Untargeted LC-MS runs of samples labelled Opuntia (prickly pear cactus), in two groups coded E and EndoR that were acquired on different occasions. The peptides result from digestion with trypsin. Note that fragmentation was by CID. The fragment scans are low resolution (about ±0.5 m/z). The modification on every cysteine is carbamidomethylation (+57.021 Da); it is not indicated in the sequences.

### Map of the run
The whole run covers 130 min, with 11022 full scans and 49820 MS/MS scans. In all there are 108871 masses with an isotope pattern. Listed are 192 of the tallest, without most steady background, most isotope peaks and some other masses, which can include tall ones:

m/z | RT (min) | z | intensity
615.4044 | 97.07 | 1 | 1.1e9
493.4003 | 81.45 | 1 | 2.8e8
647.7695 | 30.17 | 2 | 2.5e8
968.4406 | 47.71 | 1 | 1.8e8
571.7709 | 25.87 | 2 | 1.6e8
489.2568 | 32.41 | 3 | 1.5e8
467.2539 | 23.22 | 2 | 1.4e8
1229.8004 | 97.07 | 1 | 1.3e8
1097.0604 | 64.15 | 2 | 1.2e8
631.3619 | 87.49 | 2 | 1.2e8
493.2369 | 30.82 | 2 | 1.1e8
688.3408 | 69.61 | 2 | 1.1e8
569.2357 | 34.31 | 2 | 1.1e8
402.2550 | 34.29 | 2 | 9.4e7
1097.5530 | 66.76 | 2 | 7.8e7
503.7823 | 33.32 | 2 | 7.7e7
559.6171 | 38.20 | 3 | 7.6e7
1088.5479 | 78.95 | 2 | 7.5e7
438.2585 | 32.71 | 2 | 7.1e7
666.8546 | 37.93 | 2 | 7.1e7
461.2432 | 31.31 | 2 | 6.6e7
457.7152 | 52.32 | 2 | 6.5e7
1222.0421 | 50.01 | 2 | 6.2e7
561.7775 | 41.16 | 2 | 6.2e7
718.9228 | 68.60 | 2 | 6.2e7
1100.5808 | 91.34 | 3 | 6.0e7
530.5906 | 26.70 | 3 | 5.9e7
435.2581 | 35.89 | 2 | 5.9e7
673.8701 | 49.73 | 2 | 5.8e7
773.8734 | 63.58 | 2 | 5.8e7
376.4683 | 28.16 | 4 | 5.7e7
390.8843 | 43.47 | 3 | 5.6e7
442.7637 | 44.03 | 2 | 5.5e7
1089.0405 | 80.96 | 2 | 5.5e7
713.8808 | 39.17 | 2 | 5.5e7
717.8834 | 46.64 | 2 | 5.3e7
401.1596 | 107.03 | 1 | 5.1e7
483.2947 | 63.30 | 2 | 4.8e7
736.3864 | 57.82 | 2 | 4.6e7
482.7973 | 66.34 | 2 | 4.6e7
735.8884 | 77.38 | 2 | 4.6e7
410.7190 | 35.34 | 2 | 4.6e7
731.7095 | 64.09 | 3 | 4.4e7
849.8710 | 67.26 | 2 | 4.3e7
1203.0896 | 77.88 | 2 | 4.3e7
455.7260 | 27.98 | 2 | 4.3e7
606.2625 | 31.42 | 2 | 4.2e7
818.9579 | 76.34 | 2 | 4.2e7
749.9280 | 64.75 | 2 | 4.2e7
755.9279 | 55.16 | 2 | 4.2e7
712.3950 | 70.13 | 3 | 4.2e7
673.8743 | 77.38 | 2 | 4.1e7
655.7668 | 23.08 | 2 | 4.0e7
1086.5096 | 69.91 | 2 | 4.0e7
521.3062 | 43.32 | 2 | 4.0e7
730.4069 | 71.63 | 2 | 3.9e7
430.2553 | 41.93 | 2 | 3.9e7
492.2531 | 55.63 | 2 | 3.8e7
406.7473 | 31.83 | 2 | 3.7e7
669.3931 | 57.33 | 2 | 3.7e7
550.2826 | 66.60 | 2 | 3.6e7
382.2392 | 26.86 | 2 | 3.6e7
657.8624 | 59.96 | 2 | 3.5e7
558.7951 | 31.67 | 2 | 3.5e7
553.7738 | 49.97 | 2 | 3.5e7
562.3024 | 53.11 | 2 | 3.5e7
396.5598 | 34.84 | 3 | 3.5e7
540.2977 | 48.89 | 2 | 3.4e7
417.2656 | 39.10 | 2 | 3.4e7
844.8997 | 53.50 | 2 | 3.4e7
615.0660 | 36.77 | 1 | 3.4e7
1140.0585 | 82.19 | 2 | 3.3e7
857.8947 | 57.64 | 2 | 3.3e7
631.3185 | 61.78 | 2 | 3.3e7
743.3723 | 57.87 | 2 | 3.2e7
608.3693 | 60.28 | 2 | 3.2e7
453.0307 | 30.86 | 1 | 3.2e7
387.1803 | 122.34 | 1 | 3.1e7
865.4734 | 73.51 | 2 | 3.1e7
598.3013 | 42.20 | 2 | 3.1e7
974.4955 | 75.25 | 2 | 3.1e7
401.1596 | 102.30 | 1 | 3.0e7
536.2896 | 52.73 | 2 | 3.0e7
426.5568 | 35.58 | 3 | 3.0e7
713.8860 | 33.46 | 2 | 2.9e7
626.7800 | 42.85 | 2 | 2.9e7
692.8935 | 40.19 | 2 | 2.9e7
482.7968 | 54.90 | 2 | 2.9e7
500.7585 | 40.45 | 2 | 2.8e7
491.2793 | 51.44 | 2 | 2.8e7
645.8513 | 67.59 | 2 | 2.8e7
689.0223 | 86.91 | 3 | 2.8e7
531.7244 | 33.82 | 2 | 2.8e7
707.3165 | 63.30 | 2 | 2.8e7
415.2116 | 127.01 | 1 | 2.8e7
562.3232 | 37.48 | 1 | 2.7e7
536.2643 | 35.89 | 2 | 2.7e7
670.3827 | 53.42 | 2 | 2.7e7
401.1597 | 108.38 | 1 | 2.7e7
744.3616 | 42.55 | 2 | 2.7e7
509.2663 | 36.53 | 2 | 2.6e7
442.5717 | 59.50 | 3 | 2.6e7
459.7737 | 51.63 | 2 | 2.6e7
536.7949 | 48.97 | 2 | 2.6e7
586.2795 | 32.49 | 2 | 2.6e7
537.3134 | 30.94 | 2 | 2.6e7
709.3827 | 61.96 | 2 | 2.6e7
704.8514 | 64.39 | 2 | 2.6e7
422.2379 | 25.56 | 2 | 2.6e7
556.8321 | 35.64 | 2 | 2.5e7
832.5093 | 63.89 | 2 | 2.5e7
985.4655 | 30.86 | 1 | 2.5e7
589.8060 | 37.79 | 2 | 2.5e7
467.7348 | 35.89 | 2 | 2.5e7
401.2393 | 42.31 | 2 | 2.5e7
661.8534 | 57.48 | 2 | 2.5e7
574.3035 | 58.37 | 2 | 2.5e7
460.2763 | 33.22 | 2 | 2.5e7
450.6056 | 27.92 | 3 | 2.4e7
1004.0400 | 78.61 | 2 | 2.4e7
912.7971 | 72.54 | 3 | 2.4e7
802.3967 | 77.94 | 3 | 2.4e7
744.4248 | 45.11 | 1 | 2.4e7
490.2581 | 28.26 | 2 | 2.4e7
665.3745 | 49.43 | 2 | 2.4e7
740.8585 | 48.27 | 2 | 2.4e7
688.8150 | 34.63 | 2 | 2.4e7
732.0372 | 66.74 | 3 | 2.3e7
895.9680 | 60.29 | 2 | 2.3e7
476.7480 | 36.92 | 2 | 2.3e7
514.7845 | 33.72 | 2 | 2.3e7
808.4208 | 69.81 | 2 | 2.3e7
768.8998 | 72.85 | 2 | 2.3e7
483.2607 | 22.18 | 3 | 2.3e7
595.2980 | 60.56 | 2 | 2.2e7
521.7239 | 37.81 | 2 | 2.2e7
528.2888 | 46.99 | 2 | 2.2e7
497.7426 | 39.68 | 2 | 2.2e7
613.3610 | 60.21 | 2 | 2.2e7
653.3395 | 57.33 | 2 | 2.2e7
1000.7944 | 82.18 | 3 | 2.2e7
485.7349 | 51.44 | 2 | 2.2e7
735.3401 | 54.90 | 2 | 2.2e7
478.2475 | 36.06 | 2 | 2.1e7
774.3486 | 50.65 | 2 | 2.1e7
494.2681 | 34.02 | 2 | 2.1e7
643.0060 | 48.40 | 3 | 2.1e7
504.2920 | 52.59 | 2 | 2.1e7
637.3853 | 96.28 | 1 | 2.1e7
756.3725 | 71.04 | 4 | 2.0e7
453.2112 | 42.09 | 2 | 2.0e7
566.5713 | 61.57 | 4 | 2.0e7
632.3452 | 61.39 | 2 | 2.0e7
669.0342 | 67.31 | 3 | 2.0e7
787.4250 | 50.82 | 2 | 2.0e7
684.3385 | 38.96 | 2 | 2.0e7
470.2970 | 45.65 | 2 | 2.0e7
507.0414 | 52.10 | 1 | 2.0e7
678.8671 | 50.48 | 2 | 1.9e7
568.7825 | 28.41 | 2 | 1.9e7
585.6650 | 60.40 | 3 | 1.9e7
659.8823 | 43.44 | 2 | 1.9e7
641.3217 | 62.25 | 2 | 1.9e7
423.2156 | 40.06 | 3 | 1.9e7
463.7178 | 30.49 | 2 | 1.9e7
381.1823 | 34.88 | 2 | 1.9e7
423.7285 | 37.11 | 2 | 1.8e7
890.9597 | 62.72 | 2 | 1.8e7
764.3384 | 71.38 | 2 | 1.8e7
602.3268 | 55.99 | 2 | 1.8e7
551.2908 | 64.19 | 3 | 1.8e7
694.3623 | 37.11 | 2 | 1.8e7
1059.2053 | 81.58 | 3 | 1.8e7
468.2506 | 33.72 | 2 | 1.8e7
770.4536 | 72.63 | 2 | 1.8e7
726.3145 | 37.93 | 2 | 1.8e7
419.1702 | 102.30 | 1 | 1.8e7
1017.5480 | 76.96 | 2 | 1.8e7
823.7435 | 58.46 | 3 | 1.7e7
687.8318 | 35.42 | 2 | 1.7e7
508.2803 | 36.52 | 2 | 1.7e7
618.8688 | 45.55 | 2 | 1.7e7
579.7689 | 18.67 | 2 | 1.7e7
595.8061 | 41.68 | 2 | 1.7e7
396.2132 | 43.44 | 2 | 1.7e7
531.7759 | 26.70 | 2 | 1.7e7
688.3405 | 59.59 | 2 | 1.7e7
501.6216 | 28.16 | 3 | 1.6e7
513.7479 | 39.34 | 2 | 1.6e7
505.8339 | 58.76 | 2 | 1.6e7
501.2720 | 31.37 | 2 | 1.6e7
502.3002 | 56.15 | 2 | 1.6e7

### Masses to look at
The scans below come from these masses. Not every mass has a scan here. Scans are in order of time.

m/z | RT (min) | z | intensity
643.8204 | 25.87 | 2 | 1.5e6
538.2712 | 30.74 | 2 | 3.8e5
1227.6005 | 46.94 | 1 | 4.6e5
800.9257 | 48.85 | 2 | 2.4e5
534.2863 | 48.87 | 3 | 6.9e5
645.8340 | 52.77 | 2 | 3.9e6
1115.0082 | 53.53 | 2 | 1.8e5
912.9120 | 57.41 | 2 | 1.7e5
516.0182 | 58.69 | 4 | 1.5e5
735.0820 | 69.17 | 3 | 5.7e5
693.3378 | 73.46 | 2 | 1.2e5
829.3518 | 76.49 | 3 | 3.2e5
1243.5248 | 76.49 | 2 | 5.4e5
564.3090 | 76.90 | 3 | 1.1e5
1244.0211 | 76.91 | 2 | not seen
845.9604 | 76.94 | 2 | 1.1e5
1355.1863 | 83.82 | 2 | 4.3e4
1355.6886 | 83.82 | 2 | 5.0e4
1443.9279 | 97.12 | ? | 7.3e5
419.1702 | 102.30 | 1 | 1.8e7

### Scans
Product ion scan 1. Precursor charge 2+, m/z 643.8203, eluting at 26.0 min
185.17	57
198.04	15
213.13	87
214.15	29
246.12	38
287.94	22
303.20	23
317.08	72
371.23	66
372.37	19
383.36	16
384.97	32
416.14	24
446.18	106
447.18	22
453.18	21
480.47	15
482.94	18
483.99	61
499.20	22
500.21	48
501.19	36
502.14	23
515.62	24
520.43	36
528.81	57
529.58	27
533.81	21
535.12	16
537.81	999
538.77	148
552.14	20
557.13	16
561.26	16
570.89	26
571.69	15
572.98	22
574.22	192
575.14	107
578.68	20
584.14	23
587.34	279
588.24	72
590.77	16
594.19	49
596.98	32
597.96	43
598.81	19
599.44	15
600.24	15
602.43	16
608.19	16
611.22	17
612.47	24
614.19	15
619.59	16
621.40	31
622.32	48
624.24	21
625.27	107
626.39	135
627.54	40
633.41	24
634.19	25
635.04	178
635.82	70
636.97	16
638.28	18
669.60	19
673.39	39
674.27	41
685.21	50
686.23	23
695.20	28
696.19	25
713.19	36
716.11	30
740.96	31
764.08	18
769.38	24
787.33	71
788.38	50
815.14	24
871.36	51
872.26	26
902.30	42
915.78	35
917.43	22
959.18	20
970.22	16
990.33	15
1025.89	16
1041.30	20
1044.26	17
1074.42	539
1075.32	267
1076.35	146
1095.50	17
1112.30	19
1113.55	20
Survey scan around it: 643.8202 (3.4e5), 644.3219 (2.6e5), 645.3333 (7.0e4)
Identified fragments: y2 246.12, y3 317.08, y4 446.18, y5 574.22, y6 673.39, y7 787.33, y8 902.30, y10 1074.42, y10++ 537.81, y11++ 587.34, b2 213.13, b5 500.21, b7 713.19, y7-H2O 769.38, b7-H2O 695.20, a2 185.17, prec-H2O++ 635.04, y4 isotope 447.18, y10 isotope 1075.32
Proposed peptides:
1. IVN(+0.98)GDNVQEAAR [0.98]

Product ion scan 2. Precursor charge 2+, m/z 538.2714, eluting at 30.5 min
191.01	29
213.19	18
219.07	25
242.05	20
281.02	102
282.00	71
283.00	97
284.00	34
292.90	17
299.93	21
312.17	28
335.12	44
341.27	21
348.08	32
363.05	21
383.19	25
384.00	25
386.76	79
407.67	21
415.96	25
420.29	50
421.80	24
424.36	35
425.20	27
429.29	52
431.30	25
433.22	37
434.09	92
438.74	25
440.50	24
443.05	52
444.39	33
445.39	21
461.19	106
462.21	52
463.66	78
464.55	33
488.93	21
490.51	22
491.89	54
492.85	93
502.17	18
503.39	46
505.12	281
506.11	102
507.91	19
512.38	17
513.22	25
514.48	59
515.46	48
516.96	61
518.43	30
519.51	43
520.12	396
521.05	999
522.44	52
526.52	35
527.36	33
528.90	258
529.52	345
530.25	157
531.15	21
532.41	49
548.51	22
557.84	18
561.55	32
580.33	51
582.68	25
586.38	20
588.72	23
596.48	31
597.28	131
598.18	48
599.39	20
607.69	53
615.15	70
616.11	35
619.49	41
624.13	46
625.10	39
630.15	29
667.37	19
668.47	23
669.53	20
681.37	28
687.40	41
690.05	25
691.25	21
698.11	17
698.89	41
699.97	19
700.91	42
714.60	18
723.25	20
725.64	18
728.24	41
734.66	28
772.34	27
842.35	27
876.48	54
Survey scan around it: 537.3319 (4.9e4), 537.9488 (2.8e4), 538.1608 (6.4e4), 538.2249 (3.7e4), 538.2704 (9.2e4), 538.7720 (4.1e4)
Identified fragments: y2 312.17, y3 383.19, b2 219.07, b3 348.08, b4 461.19, y5-H2O 597.28, a2 191.01, prec-H2O++ 529.52, prec-NH3++ 530.25
Proposed peptides:
1. FAELTMAHR [0.90]

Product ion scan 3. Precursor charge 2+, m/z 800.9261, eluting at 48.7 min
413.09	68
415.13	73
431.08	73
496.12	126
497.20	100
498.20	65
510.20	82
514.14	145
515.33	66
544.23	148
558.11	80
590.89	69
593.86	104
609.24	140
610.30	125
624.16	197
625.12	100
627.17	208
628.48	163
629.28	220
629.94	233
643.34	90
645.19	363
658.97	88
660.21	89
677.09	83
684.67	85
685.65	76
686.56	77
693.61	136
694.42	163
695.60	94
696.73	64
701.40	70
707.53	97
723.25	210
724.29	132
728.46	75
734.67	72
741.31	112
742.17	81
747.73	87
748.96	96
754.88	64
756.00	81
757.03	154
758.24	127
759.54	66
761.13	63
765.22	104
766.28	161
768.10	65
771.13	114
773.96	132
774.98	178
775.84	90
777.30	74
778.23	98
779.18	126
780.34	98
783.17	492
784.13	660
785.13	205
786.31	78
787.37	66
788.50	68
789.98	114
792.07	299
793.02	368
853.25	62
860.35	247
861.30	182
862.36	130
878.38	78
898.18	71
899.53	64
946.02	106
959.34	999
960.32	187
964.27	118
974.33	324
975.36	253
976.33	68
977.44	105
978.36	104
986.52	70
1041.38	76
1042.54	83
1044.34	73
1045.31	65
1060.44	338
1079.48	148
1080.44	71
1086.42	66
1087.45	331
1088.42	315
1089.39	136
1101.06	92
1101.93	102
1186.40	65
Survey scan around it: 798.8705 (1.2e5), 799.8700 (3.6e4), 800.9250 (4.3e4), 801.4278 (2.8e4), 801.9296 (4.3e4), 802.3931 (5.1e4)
Identified fragments: y4 510.20, y5 624.16, y6 723.25, y7 860.35, y8 974.33, y9 1087.45, y9++ 544.23, y10++ 593.86, y11++ 629.28, b4 415.13, b5 514.14, b6 627.17, b7 741.31, b8 878.38, b9 977.44, b5-H2O 496.12, b6-H2O 609.24, b9-H2O 959.34, prec-H2O++ 792.07, b5 isotope 515.33, y5 isotope 625.12, b9-H2O isotope 960.32, y8 isotope 975.36
Proposed peptides:
1. TLEAVLNHVNTYAR [0.99]

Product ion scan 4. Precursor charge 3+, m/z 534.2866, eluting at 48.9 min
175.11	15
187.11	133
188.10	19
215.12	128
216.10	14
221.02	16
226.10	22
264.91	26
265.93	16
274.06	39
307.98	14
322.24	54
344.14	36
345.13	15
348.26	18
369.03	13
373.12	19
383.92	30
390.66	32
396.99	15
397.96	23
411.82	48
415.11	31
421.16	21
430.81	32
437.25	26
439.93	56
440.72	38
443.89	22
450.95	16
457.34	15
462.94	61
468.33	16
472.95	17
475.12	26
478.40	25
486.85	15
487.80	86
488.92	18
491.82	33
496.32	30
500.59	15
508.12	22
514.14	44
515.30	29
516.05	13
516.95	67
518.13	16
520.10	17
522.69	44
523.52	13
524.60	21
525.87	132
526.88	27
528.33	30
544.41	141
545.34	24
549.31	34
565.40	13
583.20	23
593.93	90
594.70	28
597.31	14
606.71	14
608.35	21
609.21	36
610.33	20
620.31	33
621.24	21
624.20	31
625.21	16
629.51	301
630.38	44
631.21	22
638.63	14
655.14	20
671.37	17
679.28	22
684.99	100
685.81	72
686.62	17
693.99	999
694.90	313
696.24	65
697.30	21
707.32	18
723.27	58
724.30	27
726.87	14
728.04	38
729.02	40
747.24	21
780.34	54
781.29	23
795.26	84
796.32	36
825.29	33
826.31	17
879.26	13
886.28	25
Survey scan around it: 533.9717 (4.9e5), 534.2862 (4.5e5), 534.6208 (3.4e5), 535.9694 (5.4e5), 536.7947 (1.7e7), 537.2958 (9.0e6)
The same neutral mass as scan 3, at another charge and at about the same time. Recurring here: that scan's b4, b5, y5, y9++, y10++ and y11++.
Identified fragments: y5 624.20, y8++ 487.80, y9++ 544.41, y10++ 593.93, y11++ 629.51, y12++ 693.99, b2 215.12, b3 344.14, b4 415.11, b5 514.14, y12-H2O++ 684.99, a2 187.11, y5 isotope 625.21
Proposed peptides:
1. TLEAVLNHVNTYAR [0.99]

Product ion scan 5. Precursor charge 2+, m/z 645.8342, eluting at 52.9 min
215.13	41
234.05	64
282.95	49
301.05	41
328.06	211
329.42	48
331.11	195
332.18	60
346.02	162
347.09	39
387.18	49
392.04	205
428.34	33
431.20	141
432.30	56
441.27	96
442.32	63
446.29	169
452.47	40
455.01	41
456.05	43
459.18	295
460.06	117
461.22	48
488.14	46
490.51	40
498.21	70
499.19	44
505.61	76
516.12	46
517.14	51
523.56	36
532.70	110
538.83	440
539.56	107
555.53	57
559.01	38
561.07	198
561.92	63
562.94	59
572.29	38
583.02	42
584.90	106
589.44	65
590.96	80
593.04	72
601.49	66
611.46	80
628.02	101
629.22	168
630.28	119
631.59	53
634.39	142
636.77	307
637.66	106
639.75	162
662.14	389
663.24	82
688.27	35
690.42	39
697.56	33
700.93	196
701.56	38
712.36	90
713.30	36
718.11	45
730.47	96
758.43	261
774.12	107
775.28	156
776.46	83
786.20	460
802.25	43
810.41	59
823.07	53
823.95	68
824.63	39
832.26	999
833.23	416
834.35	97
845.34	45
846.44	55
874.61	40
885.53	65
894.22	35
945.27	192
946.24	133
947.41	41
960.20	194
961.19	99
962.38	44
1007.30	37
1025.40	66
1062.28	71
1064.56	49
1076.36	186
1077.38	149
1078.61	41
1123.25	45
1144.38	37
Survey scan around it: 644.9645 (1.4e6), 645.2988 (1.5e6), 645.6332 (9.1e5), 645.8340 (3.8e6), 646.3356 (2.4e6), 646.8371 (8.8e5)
Identified fragments: y2 234.05, y3 331.11, y5 561.07, y6 662.14, y7 775.28, y8 832.26, y9 945.27, y10 1076.36, y10++ 538.83, b2 215.13, b3 346.02, b4 459.18, b5 516.12, b6 629.22, b8 845.34, b9 960.20, b11 1144.38, b3-H2O 328.06, b5-H2O 498.21, b7-H2O 712.36, a4 431.20, a5 488.14, prec-H2O++ 636.77, b4 isotope 460.06, y5 isotope 561.92, y6 isotope 663.24, b7-H2O isotope 713.30, y7 isotope 776.46, y8 isotope 833.23, y9 isotope 946.24, b9 isotope 961.19, y10 isotope 1077.38
Proposed peptides:
1. LTMLGLTDDPSK [0.99]

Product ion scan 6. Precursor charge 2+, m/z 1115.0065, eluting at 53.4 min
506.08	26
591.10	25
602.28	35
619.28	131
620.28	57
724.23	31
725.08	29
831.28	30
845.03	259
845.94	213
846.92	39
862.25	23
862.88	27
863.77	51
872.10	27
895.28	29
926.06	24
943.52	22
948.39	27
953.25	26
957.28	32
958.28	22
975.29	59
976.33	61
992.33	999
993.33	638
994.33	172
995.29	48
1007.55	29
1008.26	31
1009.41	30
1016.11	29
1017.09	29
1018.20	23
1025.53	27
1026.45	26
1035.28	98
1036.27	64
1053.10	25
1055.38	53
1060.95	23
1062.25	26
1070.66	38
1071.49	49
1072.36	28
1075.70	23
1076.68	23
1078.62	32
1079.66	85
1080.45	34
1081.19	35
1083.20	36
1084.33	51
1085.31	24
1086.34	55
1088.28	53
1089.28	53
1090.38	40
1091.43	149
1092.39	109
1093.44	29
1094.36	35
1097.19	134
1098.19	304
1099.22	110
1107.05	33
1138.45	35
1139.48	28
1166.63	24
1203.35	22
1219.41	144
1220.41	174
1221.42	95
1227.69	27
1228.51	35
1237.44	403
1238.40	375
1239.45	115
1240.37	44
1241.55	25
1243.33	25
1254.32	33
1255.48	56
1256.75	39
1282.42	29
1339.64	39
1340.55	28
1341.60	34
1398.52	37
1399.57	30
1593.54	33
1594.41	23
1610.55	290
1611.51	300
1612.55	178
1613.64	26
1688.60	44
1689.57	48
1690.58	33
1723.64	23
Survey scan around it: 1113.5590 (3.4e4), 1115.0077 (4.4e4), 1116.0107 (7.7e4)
Identified fragments: y6 724.23, y8 895.28, y9 992.33, y10 1091.43, y13 1398.52, y15 1610.55, y16 1723.64, b4 506.08, b5 619.28, b7 831.28, b10 1138.45, b11 1237.44, y15-NH3 1593.54, b9-H2O 957.28, b11-H2O 1219.41, b11-NH3 1220.41, b5 isotope 620.28, y9 isotope 993.33, y10 isotope 1092.39, b10 isotope 1139.48, b11-NH3 isotope 1221.42, b11 isotope 1238.40, y13 isotope 1399.57, y15-NH3 isotope 1594.41, y15 isotope 1611.51
Proposed peptides:
1. VDQYLPDGSYVPGNNNSFDK [0.99]

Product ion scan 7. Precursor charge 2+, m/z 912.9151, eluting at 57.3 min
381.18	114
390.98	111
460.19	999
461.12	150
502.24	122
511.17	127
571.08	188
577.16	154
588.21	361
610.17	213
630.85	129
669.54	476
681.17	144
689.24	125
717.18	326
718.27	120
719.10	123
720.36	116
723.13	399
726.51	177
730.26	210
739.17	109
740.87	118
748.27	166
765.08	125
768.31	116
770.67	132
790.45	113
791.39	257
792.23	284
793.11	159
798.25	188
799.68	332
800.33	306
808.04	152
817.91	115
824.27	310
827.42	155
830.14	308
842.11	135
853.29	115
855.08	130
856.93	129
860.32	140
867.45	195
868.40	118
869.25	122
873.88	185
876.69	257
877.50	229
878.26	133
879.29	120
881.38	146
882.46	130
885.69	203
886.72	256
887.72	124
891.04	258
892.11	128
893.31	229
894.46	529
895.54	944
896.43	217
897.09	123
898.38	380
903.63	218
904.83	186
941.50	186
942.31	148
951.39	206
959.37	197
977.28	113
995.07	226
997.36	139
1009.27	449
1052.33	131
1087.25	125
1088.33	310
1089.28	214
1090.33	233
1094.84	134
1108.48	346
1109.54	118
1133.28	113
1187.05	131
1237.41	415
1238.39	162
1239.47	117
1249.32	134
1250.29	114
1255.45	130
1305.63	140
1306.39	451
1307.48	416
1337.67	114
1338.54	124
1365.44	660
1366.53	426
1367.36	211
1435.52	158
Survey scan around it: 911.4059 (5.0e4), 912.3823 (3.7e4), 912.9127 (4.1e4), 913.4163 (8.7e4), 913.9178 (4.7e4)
Identified fragments: y4 460.19, y5 588.21, y6 717.18, y7 830.14, y8 959.37, y9 1088.33, b9 1108.48, b10 1237.41, b11 1365.44, b6-H2O 719.10, b8-H2O 977.28, b9-H2O 1090.33, a5 610.17, y4 isotope 461.12, y6 isotope 718.27, y9 isotope 1089.28, b9 isotope 1109.54, b10 isotope 1238.39, b11 isotope 1366.53
Proposed peptides:
1. MTEEFVEELEQPESK [0.90]

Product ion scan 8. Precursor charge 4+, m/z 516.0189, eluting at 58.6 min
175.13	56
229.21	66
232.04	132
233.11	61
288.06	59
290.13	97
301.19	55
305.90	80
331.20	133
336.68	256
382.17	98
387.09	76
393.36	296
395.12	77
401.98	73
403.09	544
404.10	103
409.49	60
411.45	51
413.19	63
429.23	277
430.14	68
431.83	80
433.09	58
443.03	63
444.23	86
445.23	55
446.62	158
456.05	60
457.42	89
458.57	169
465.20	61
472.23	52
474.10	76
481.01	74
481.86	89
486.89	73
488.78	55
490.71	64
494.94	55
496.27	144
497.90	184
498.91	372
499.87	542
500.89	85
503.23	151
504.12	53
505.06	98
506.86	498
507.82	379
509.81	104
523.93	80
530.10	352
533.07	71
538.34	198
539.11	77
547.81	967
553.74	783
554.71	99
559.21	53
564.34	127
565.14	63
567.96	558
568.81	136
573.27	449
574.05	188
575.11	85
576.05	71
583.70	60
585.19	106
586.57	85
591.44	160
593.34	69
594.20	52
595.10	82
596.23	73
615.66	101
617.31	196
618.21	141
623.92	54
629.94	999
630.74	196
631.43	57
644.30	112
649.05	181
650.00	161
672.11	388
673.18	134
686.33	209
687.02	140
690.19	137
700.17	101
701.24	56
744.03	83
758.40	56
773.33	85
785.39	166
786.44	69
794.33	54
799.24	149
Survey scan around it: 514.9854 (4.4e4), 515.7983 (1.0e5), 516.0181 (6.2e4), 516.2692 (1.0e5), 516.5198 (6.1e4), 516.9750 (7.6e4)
Identified fragments: y1 175.13, y2 290.13, y3 403.09, y4 474.10, y6 690.19, b6 672.11, b11++ 629.94, b13++ 744.03, b14+++ 530.10, b15+++ 553.74, b5 or b10++ 573.27, b12++ or y12-H2O++ 686.33, b14-H2O++ or y7-H2O 785.39, y3 isotope 404.10, b6 isotope 673.18
Proposed peptides:
1. ANLHHVWDTAIIDTALDR [0.99]

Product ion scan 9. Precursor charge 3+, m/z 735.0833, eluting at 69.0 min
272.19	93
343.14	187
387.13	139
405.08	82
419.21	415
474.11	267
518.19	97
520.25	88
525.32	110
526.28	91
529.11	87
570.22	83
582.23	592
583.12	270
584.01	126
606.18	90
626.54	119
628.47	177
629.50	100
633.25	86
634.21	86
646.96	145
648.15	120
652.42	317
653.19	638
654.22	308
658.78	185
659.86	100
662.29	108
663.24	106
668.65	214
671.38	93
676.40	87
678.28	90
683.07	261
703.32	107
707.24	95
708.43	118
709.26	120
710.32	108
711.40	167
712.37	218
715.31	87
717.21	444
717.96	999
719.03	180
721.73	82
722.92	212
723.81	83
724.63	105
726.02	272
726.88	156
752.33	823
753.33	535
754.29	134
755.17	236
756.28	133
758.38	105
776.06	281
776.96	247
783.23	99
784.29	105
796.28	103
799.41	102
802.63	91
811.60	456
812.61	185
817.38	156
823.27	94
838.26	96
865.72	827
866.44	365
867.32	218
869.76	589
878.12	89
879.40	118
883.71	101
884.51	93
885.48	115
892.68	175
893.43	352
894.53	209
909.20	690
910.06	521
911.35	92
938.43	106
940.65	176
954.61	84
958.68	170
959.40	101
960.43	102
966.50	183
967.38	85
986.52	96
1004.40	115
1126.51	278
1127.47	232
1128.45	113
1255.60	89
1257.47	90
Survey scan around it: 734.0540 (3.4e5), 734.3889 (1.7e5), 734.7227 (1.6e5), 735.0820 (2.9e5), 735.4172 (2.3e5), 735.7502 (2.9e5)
Identified fragments: y2 272.19, y3 419.21, y4 582.23, y5 653.19, y12++ 646.96, y16++ 865.72, y17++ 909.20, y18++ 958.68, b4 387.13, b5 474.11, b8 783.23, b9 911.35, b16++ 776.06, b17++ 811.60, b19++ 966.50, b18++ or b9-H2O 893.43, y4 isotope 583.12, y5 isotope 654.22
Proposed peptides:
1. GVMVSPVLKPGVVSVTAYFPR [0.99]

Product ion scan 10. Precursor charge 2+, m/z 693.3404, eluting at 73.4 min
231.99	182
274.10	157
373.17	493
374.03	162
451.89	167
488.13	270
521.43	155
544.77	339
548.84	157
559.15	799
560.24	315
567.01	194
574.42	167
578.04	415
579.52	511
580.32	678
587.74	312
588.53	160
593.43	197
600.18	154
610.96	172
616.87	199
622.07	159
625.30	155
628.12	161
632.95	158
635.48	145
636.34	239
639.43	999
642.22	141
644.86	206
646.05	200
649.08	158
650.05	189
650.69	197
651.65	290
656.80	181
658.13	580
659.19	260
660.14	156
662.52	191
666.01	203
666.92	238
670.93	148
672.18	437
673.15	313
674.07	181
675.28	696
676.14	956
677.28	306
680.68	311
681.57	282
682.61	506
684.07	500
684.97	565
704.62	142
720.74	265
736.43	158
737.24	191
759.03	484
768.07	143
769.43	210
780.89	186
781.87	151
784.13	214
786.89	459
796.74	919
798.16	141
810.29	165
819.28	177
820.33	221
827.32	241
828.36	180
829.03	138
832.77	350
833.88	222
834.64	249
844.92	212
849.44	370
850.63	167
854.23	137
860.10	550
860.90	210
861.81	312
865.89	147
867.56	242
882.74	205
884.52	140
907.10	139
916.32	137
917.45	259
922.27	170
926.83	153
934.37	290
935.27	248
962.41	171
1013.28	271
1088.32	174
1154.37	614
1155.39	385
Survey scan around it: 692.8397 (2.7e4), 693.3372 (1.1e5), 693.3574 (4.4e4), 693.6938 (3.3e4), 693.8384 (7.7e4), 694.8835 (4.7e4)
Identified fragments: y2 274.10, y3 373.17, y4 559.15, y5 672.18, y6 819.28, y7 934.37, y9 1154.37, b2 231.99, b4 451.89, b5 567.01, b7 827.32, b8 1013.28, prec-H2O++ 684.07, prec-NH3++ 684.97, y3 isotope 374.03, y4 isotope 560.24, y9 isotope 1155.39
Proposed peptides:
1. ACGYDFLWVVR [0.99]

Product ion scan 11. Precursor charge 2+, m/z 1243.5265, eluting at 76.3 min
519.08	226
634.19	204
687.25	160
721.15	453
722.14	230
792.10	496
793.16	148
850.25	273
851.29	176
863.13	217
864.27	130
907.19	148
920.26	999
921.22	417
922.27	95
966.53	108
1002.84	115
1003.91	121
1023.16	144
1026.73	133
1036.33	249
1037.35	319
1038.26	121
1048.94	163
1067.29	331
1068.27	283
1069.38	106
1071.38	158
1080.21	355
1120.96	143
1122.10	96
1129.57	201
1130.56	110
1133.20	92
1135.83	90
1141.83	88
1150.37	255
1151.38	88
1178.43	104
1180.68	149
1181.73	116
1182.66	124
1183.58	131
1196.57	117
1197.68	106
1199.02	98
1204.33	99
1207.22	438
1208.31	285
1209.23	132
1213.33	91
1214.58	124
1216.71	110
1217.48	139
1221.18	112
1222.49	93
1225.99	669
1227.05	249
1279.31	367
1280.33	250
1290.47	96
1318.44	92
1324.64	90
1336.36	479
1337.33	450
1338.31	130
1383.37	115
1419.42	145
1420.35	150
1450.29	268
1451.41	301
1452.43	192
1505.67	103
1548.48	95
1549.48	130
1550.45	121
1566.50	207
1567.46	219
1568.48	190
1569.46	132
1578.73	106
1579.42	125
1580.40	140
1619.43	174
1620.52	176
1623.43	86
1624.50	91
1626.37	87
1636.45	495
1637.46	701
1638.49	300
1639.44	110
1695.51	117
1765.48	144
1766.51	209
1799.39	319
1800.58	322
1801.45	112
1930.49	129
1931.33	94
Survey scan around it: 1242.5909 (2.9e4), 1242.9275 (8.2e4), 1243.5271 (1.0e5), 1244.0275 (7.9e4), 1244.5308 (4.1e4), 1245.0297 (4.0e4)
Identified fragments: y5 519.08, y6 634.19, y7 721.15, y8 792.10, y9 863.13, y10 920.26, y11 1067.29, y13 1279.31, y14 1336.36, y15 1450.29, y16 1579.42, y17 1636.45, y18 1799.39, y19 1930.49, y21++ 1080.21, b6 687.25, b7 850.25, b8 907.19, b9 1036.33, b10 1150.37, b11 1207.22, b13 1419.42, b14 1566.50, b15 1623.43, y17-NH3 1619.43, b14-H2O 1548.48, b14-NH3 1549.48, y7 isotope 722.14, y8 isotope 793.16, b7 isotope 851.29, y9 isotope 864.27, y10 isotope 921.22, y11 isotope 1068.27, b10 isotope 1151.38, b11 isotope 1208.31, y13 isotope 1280.33, y14 isotope 1337.33, b13 isotope 1420.35, y15 isotope 1451.41, b14-NH3 isotope 1550.45, b14 isotope 1567.46, y16 isotope 1580.40, y17-NH3 isotope 1620.52, b15 isotope 1624.50, y18 isotope 1800.58, y19 isotope 1931.33
Proposed peptides:
1. DLVDIMYGENGPDFGAASDGDGDR [0.99]

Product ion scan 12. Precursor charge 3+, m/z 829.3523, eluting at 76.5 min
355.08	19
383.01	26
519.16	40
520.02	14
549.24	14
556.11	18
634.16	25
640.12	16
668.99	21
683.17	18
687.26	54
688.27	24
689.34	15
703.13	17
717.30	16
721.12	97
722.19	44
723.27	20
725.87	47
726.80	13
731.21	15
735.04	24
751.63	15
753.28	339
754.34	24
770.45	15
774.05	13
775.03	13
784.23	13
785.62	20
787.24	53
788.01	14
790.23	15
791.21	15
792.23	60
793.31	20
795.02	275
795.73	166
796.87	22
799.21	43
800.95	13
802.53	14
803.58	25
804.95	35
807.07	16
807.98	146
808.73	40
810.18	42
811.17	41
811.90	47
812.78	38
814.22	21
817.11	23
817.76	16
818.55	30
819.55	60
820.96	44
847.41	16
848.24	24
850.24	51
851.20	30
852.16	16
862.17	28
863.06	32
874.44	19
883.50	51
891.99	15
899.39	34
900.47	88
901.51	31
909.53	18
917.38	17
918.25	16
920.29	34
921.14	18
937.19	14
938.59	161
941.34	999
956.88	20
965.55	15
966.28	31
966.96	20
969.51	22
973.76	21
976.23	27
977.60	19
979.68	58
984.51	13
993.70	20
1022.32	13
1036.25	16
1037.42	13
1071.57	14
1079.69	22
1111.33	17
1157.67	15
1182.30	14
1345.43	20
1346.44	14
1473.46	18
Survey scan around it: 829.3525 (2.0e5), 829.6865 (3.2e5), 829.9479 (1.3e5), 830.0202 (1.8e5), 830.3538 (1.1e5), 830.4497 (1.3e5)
Same neutral mass as scan 11, in a different charge state and at about the same time. Shared peaks include scan 11's b6, b7, y5, y6, y7, y8 and y10.
Identified fragments: y5 519.16, y6 634.16, y7 721.12, y8 792.23, y10 920.29, y15++ 725.87, y18++ 900.47, b6 687.26, b7 850.24, b17++ 883.50, y5 isotope 520.02, b6 isotope 688.27, y7 isotope 722.19, y8 isotope 793.31, b7 isotope 851.20, y10 isotope 921.14
Proposed peptides:
1. DLVDIMYGENGPDFGAASDGDGDR [0.90]

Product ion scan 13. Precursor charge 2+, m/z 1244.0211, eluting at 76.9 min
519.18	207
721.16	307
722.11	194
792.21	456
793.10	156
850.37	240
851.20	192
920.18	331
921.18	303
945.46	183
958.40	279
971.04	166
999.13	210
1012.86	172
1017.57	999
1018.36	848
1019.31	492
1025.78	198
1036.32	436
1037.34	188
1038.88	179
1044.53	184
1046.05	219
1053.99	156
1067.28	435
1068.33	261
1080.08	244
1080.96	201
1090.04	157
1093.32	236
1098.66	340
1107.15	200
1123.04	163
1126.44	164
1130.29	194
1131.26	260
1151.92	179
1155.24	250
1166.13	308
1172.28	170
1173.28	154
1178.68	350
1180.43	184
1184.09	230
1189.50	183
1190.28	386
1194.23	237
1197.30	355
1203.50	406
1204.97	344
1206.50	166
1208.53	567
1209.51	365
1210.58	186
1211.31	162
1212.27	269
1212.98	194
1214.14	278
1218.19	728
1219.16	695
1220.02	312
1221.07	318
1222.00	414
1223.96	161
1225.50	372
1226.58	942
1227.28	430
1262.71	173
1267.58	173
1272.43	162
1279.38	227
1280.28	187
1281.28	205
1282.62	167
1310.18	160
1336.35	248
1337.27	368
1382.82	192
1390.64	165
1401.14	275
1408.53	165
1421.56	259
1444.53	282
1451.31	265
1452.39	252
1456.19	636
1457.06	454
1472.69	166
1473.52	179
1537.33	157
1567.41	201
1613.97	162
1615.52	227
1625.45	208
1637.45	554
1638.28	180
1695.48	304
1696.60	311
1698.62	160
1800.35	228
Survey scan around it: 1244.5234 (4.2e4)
Compared with scan 11, the neutral mass is about 0.99 Da heavier. The peaks in common include scan 11's b9, y5, y7, y8, y10, y11, y13 and y14.
Identified fragments: y5 519.18, y7 721.16, y8 792.21, y10 920.18, y11 1067.28, y13 1279.38, y14 1336.35, y15 1451.31, y17 1637.45, b7 850.37, b9 1036.32, b11 1208.53, b14 1567.41, b16 1695.48, b11-H2O 1190.28, a11 1180.43, y8 isotope 793.10, b9 isotope 1037.34, y11 isotope 1068.33, b11 isotope 1209.51, y13 isotope 1280.28, y15 isotope 1452.39, y17 isotope 1638.28, b16 isotope 1696.60
Proposed peptides:
1. DLVDIMYGEN(+0.98)GPDFGAASDGDGDR [0.95]

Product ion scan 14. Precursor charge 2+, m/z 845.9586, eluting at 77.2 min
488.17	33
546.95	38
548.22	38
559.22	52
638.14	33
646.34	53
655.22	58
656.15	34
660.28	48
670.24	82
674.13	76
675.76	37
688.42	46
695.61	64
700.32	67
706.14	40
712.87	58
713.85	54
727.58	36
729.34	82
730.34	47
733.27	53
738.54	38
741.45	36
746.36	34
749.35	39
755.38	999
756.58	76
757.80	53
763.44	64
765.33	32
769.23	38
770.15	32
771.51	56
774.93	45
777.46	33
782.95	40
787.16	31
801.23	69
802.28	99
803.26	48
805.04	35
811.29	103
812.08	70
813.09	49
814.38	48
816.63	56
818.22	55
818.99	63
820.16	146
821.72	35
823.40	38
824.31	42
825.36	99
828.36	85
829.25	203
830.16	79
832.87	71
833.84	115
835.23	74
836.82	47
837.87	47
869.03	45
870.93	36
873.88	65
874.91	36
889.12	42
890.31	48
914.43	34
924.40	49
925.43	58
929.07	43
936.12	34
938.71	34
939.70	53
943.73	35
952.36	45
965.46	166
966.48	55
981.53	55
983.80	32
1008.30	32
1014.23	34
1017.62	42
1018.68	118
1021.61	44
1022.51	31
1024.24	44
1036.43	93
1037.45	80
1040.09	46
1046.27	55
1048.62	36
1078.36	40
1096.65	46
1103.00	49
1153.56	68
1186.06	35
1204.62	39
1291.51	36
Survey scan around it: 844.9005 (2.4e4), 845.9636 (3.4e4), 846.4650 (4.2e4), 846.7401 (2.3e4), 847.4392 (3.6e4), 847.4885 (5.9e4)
Identified fragments: y4 488.17, y5 559.22, y10 1036.43, b7 655.22, b7-NH3 638.14, y8 or b8 802.28
Proposed peptides:
1. NEGVAAIFSGVSATVLR [0.90]

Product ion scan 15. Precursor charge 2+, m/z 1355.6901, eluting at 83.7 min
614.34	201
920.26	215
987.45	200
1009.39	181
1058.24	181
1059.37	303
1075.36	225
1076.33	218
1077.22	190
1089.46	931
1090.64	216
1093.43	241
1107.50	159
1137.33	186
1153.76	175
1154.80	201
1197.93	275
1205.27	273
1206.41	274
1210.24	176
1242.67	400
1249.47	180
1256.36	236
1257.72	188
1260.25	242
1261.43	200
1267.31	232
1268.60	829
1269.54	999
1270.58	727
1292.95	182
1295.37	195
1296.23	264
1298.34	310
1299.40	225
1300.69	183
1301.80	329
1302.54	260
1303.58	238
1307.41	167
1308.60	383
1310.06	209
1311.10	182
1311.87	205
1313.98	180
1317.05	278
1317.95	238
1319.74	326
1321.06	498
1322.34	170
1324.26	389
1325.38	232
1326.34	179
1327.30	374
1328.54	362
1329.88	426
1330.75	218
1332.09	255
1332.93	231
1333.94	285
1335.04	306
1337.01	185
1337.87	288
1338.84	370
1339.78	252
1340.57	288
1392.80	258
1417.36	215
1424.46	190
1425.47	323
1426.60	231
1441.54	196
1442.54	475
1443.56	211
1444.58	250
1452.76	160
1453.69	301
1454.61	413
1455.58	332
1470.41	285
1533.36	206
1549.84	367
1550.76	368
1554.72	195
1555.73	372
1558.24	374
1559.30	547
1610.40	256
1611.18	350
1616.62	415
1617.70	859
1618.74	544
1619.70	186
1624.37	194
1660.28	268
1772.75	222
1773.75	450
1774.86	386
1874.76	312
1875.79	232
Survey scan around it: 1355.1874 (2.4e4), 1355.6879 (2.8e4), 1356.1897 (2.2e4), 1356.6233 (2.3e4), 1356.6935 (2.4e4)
Identified fragments: y6 614.34, y9 987.45, y12 1268.60, y14 1453.69, y15 1616.62, y17 1772.75, b11 1093.43, b14 1441.54
Proposed peptides:
1. LGFGCMGLTGVYNAPIAEEDGIAIIK at M+1 [0.50]
2. LGFGCMGLTGVYN(+0.98)APIAEEDGIAIIK [0.40]
Either deamidation, or the instrument picked a heavier isotope.

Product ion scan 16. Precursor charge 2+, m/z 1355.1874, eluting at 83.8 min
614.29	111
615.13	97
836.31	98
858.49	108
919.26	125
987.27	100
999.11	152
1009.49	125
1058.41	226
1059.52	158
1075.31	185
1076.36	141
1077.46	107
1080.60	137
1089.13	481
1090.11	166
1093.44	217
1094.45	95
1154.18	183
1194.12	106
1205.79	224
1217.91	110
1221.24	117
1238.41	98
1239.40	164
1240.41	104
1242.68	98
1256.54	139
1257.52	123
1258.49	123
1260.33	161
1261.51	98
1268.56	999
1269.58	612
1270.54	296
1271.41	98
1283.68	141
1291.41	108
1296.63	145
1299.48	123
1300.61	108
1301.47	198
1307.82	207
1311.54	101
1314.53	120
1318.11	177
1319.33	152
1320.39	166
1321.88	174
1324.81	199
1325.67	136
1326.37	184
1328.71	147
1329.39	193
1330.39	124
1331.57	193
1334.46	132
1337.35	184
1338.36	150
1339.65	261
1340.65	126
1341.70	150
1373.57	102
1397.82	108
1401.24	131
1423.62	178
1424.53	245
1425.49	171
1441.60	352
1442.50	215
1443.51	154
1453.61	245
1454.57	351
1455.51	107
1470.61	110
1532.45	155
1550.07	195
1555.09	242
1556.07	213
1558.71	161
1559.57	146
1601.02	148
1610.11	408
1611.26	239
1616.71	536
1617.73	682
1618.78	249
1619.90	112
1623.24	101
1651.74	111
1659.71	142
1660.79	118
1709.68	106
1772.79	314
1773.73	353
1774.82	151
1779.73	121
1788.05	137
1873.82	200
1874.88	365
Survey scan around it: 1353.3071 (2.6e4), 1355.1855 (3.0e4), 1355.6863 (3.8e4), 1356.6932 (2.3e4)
Identified fragments: y6 614.29, y9 987.27, y10 1058.41, y12 1268.56, y13 1339.65, y14 1453.61, y15 1616.71, y17 1772.79, y18 1873.82, b8 836.31, b11 1093.44, b12 1256.54, b14 1441.60, b16 1651.74, b9-H2O 919.26, b11-H2O 1075.31, b12-H2O 1238.41, b14-NH3 1424.53, y8 or y16++ 858.49, y10 isotope 1059.52, b11-H2O isotope 1076.36, b11 isotope 1094.45, b12 isotope 1257.52, y12 isotope 1269.58, y13 isotope 1340.65, b14-NH3 isotope 1425.49, b14 isotope 1442.50, y17 isotope 1773.73
Proposed peptides:
1. LGFGCMGLTGVYNAPIAEEDGIAIIK [0.90]

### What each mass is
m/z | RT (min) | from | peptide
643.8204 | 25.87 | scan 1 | IVN(+0.98)GDNVQEAAR
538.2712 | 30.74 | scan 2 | FAELTMAHR
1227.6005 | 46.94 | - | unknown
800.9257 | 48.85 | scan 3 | TLEAVLNHVNTYAR
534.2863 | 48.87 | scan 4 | TLEAVLNHVNTYAR
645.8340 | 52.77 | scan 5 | LTMLGLTDDPSK
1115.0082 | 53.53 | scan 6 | VDQYLPDGSYVPGNNNSFDK
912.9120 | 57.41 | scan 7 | MTEEFVEELEQPESK
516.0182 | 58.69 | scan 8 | ANLHHVWDTAIIDTALDR
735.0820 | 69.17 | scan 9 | GVMVSPVLKPGVVSVTAYFPR
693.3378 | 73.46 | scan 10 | ACGYDFLWVVR
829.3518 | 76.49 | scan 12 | DLVDIMYGENGPDFGAASDGDGDR
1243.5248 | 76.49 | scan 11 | DLVDIMYGENGPDFGAASDGDGDR
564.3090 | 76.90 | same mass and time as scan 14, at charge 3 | NEGVAAIFSGVSATVLR
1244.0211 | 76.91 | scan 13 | DLVDIMYGEN(+0.98)GPDFGAASDGDGDR
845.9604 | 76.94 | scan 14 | NEGVAAIFSGVSATVLR
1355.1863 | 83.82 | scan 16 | LGFGCMGLTGVYNAPIAEEDGIAIIK
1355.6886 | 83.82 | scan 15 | LGFGCMGLTGVYNAPIAEEDGIAIIK at M+1 (uncertain)
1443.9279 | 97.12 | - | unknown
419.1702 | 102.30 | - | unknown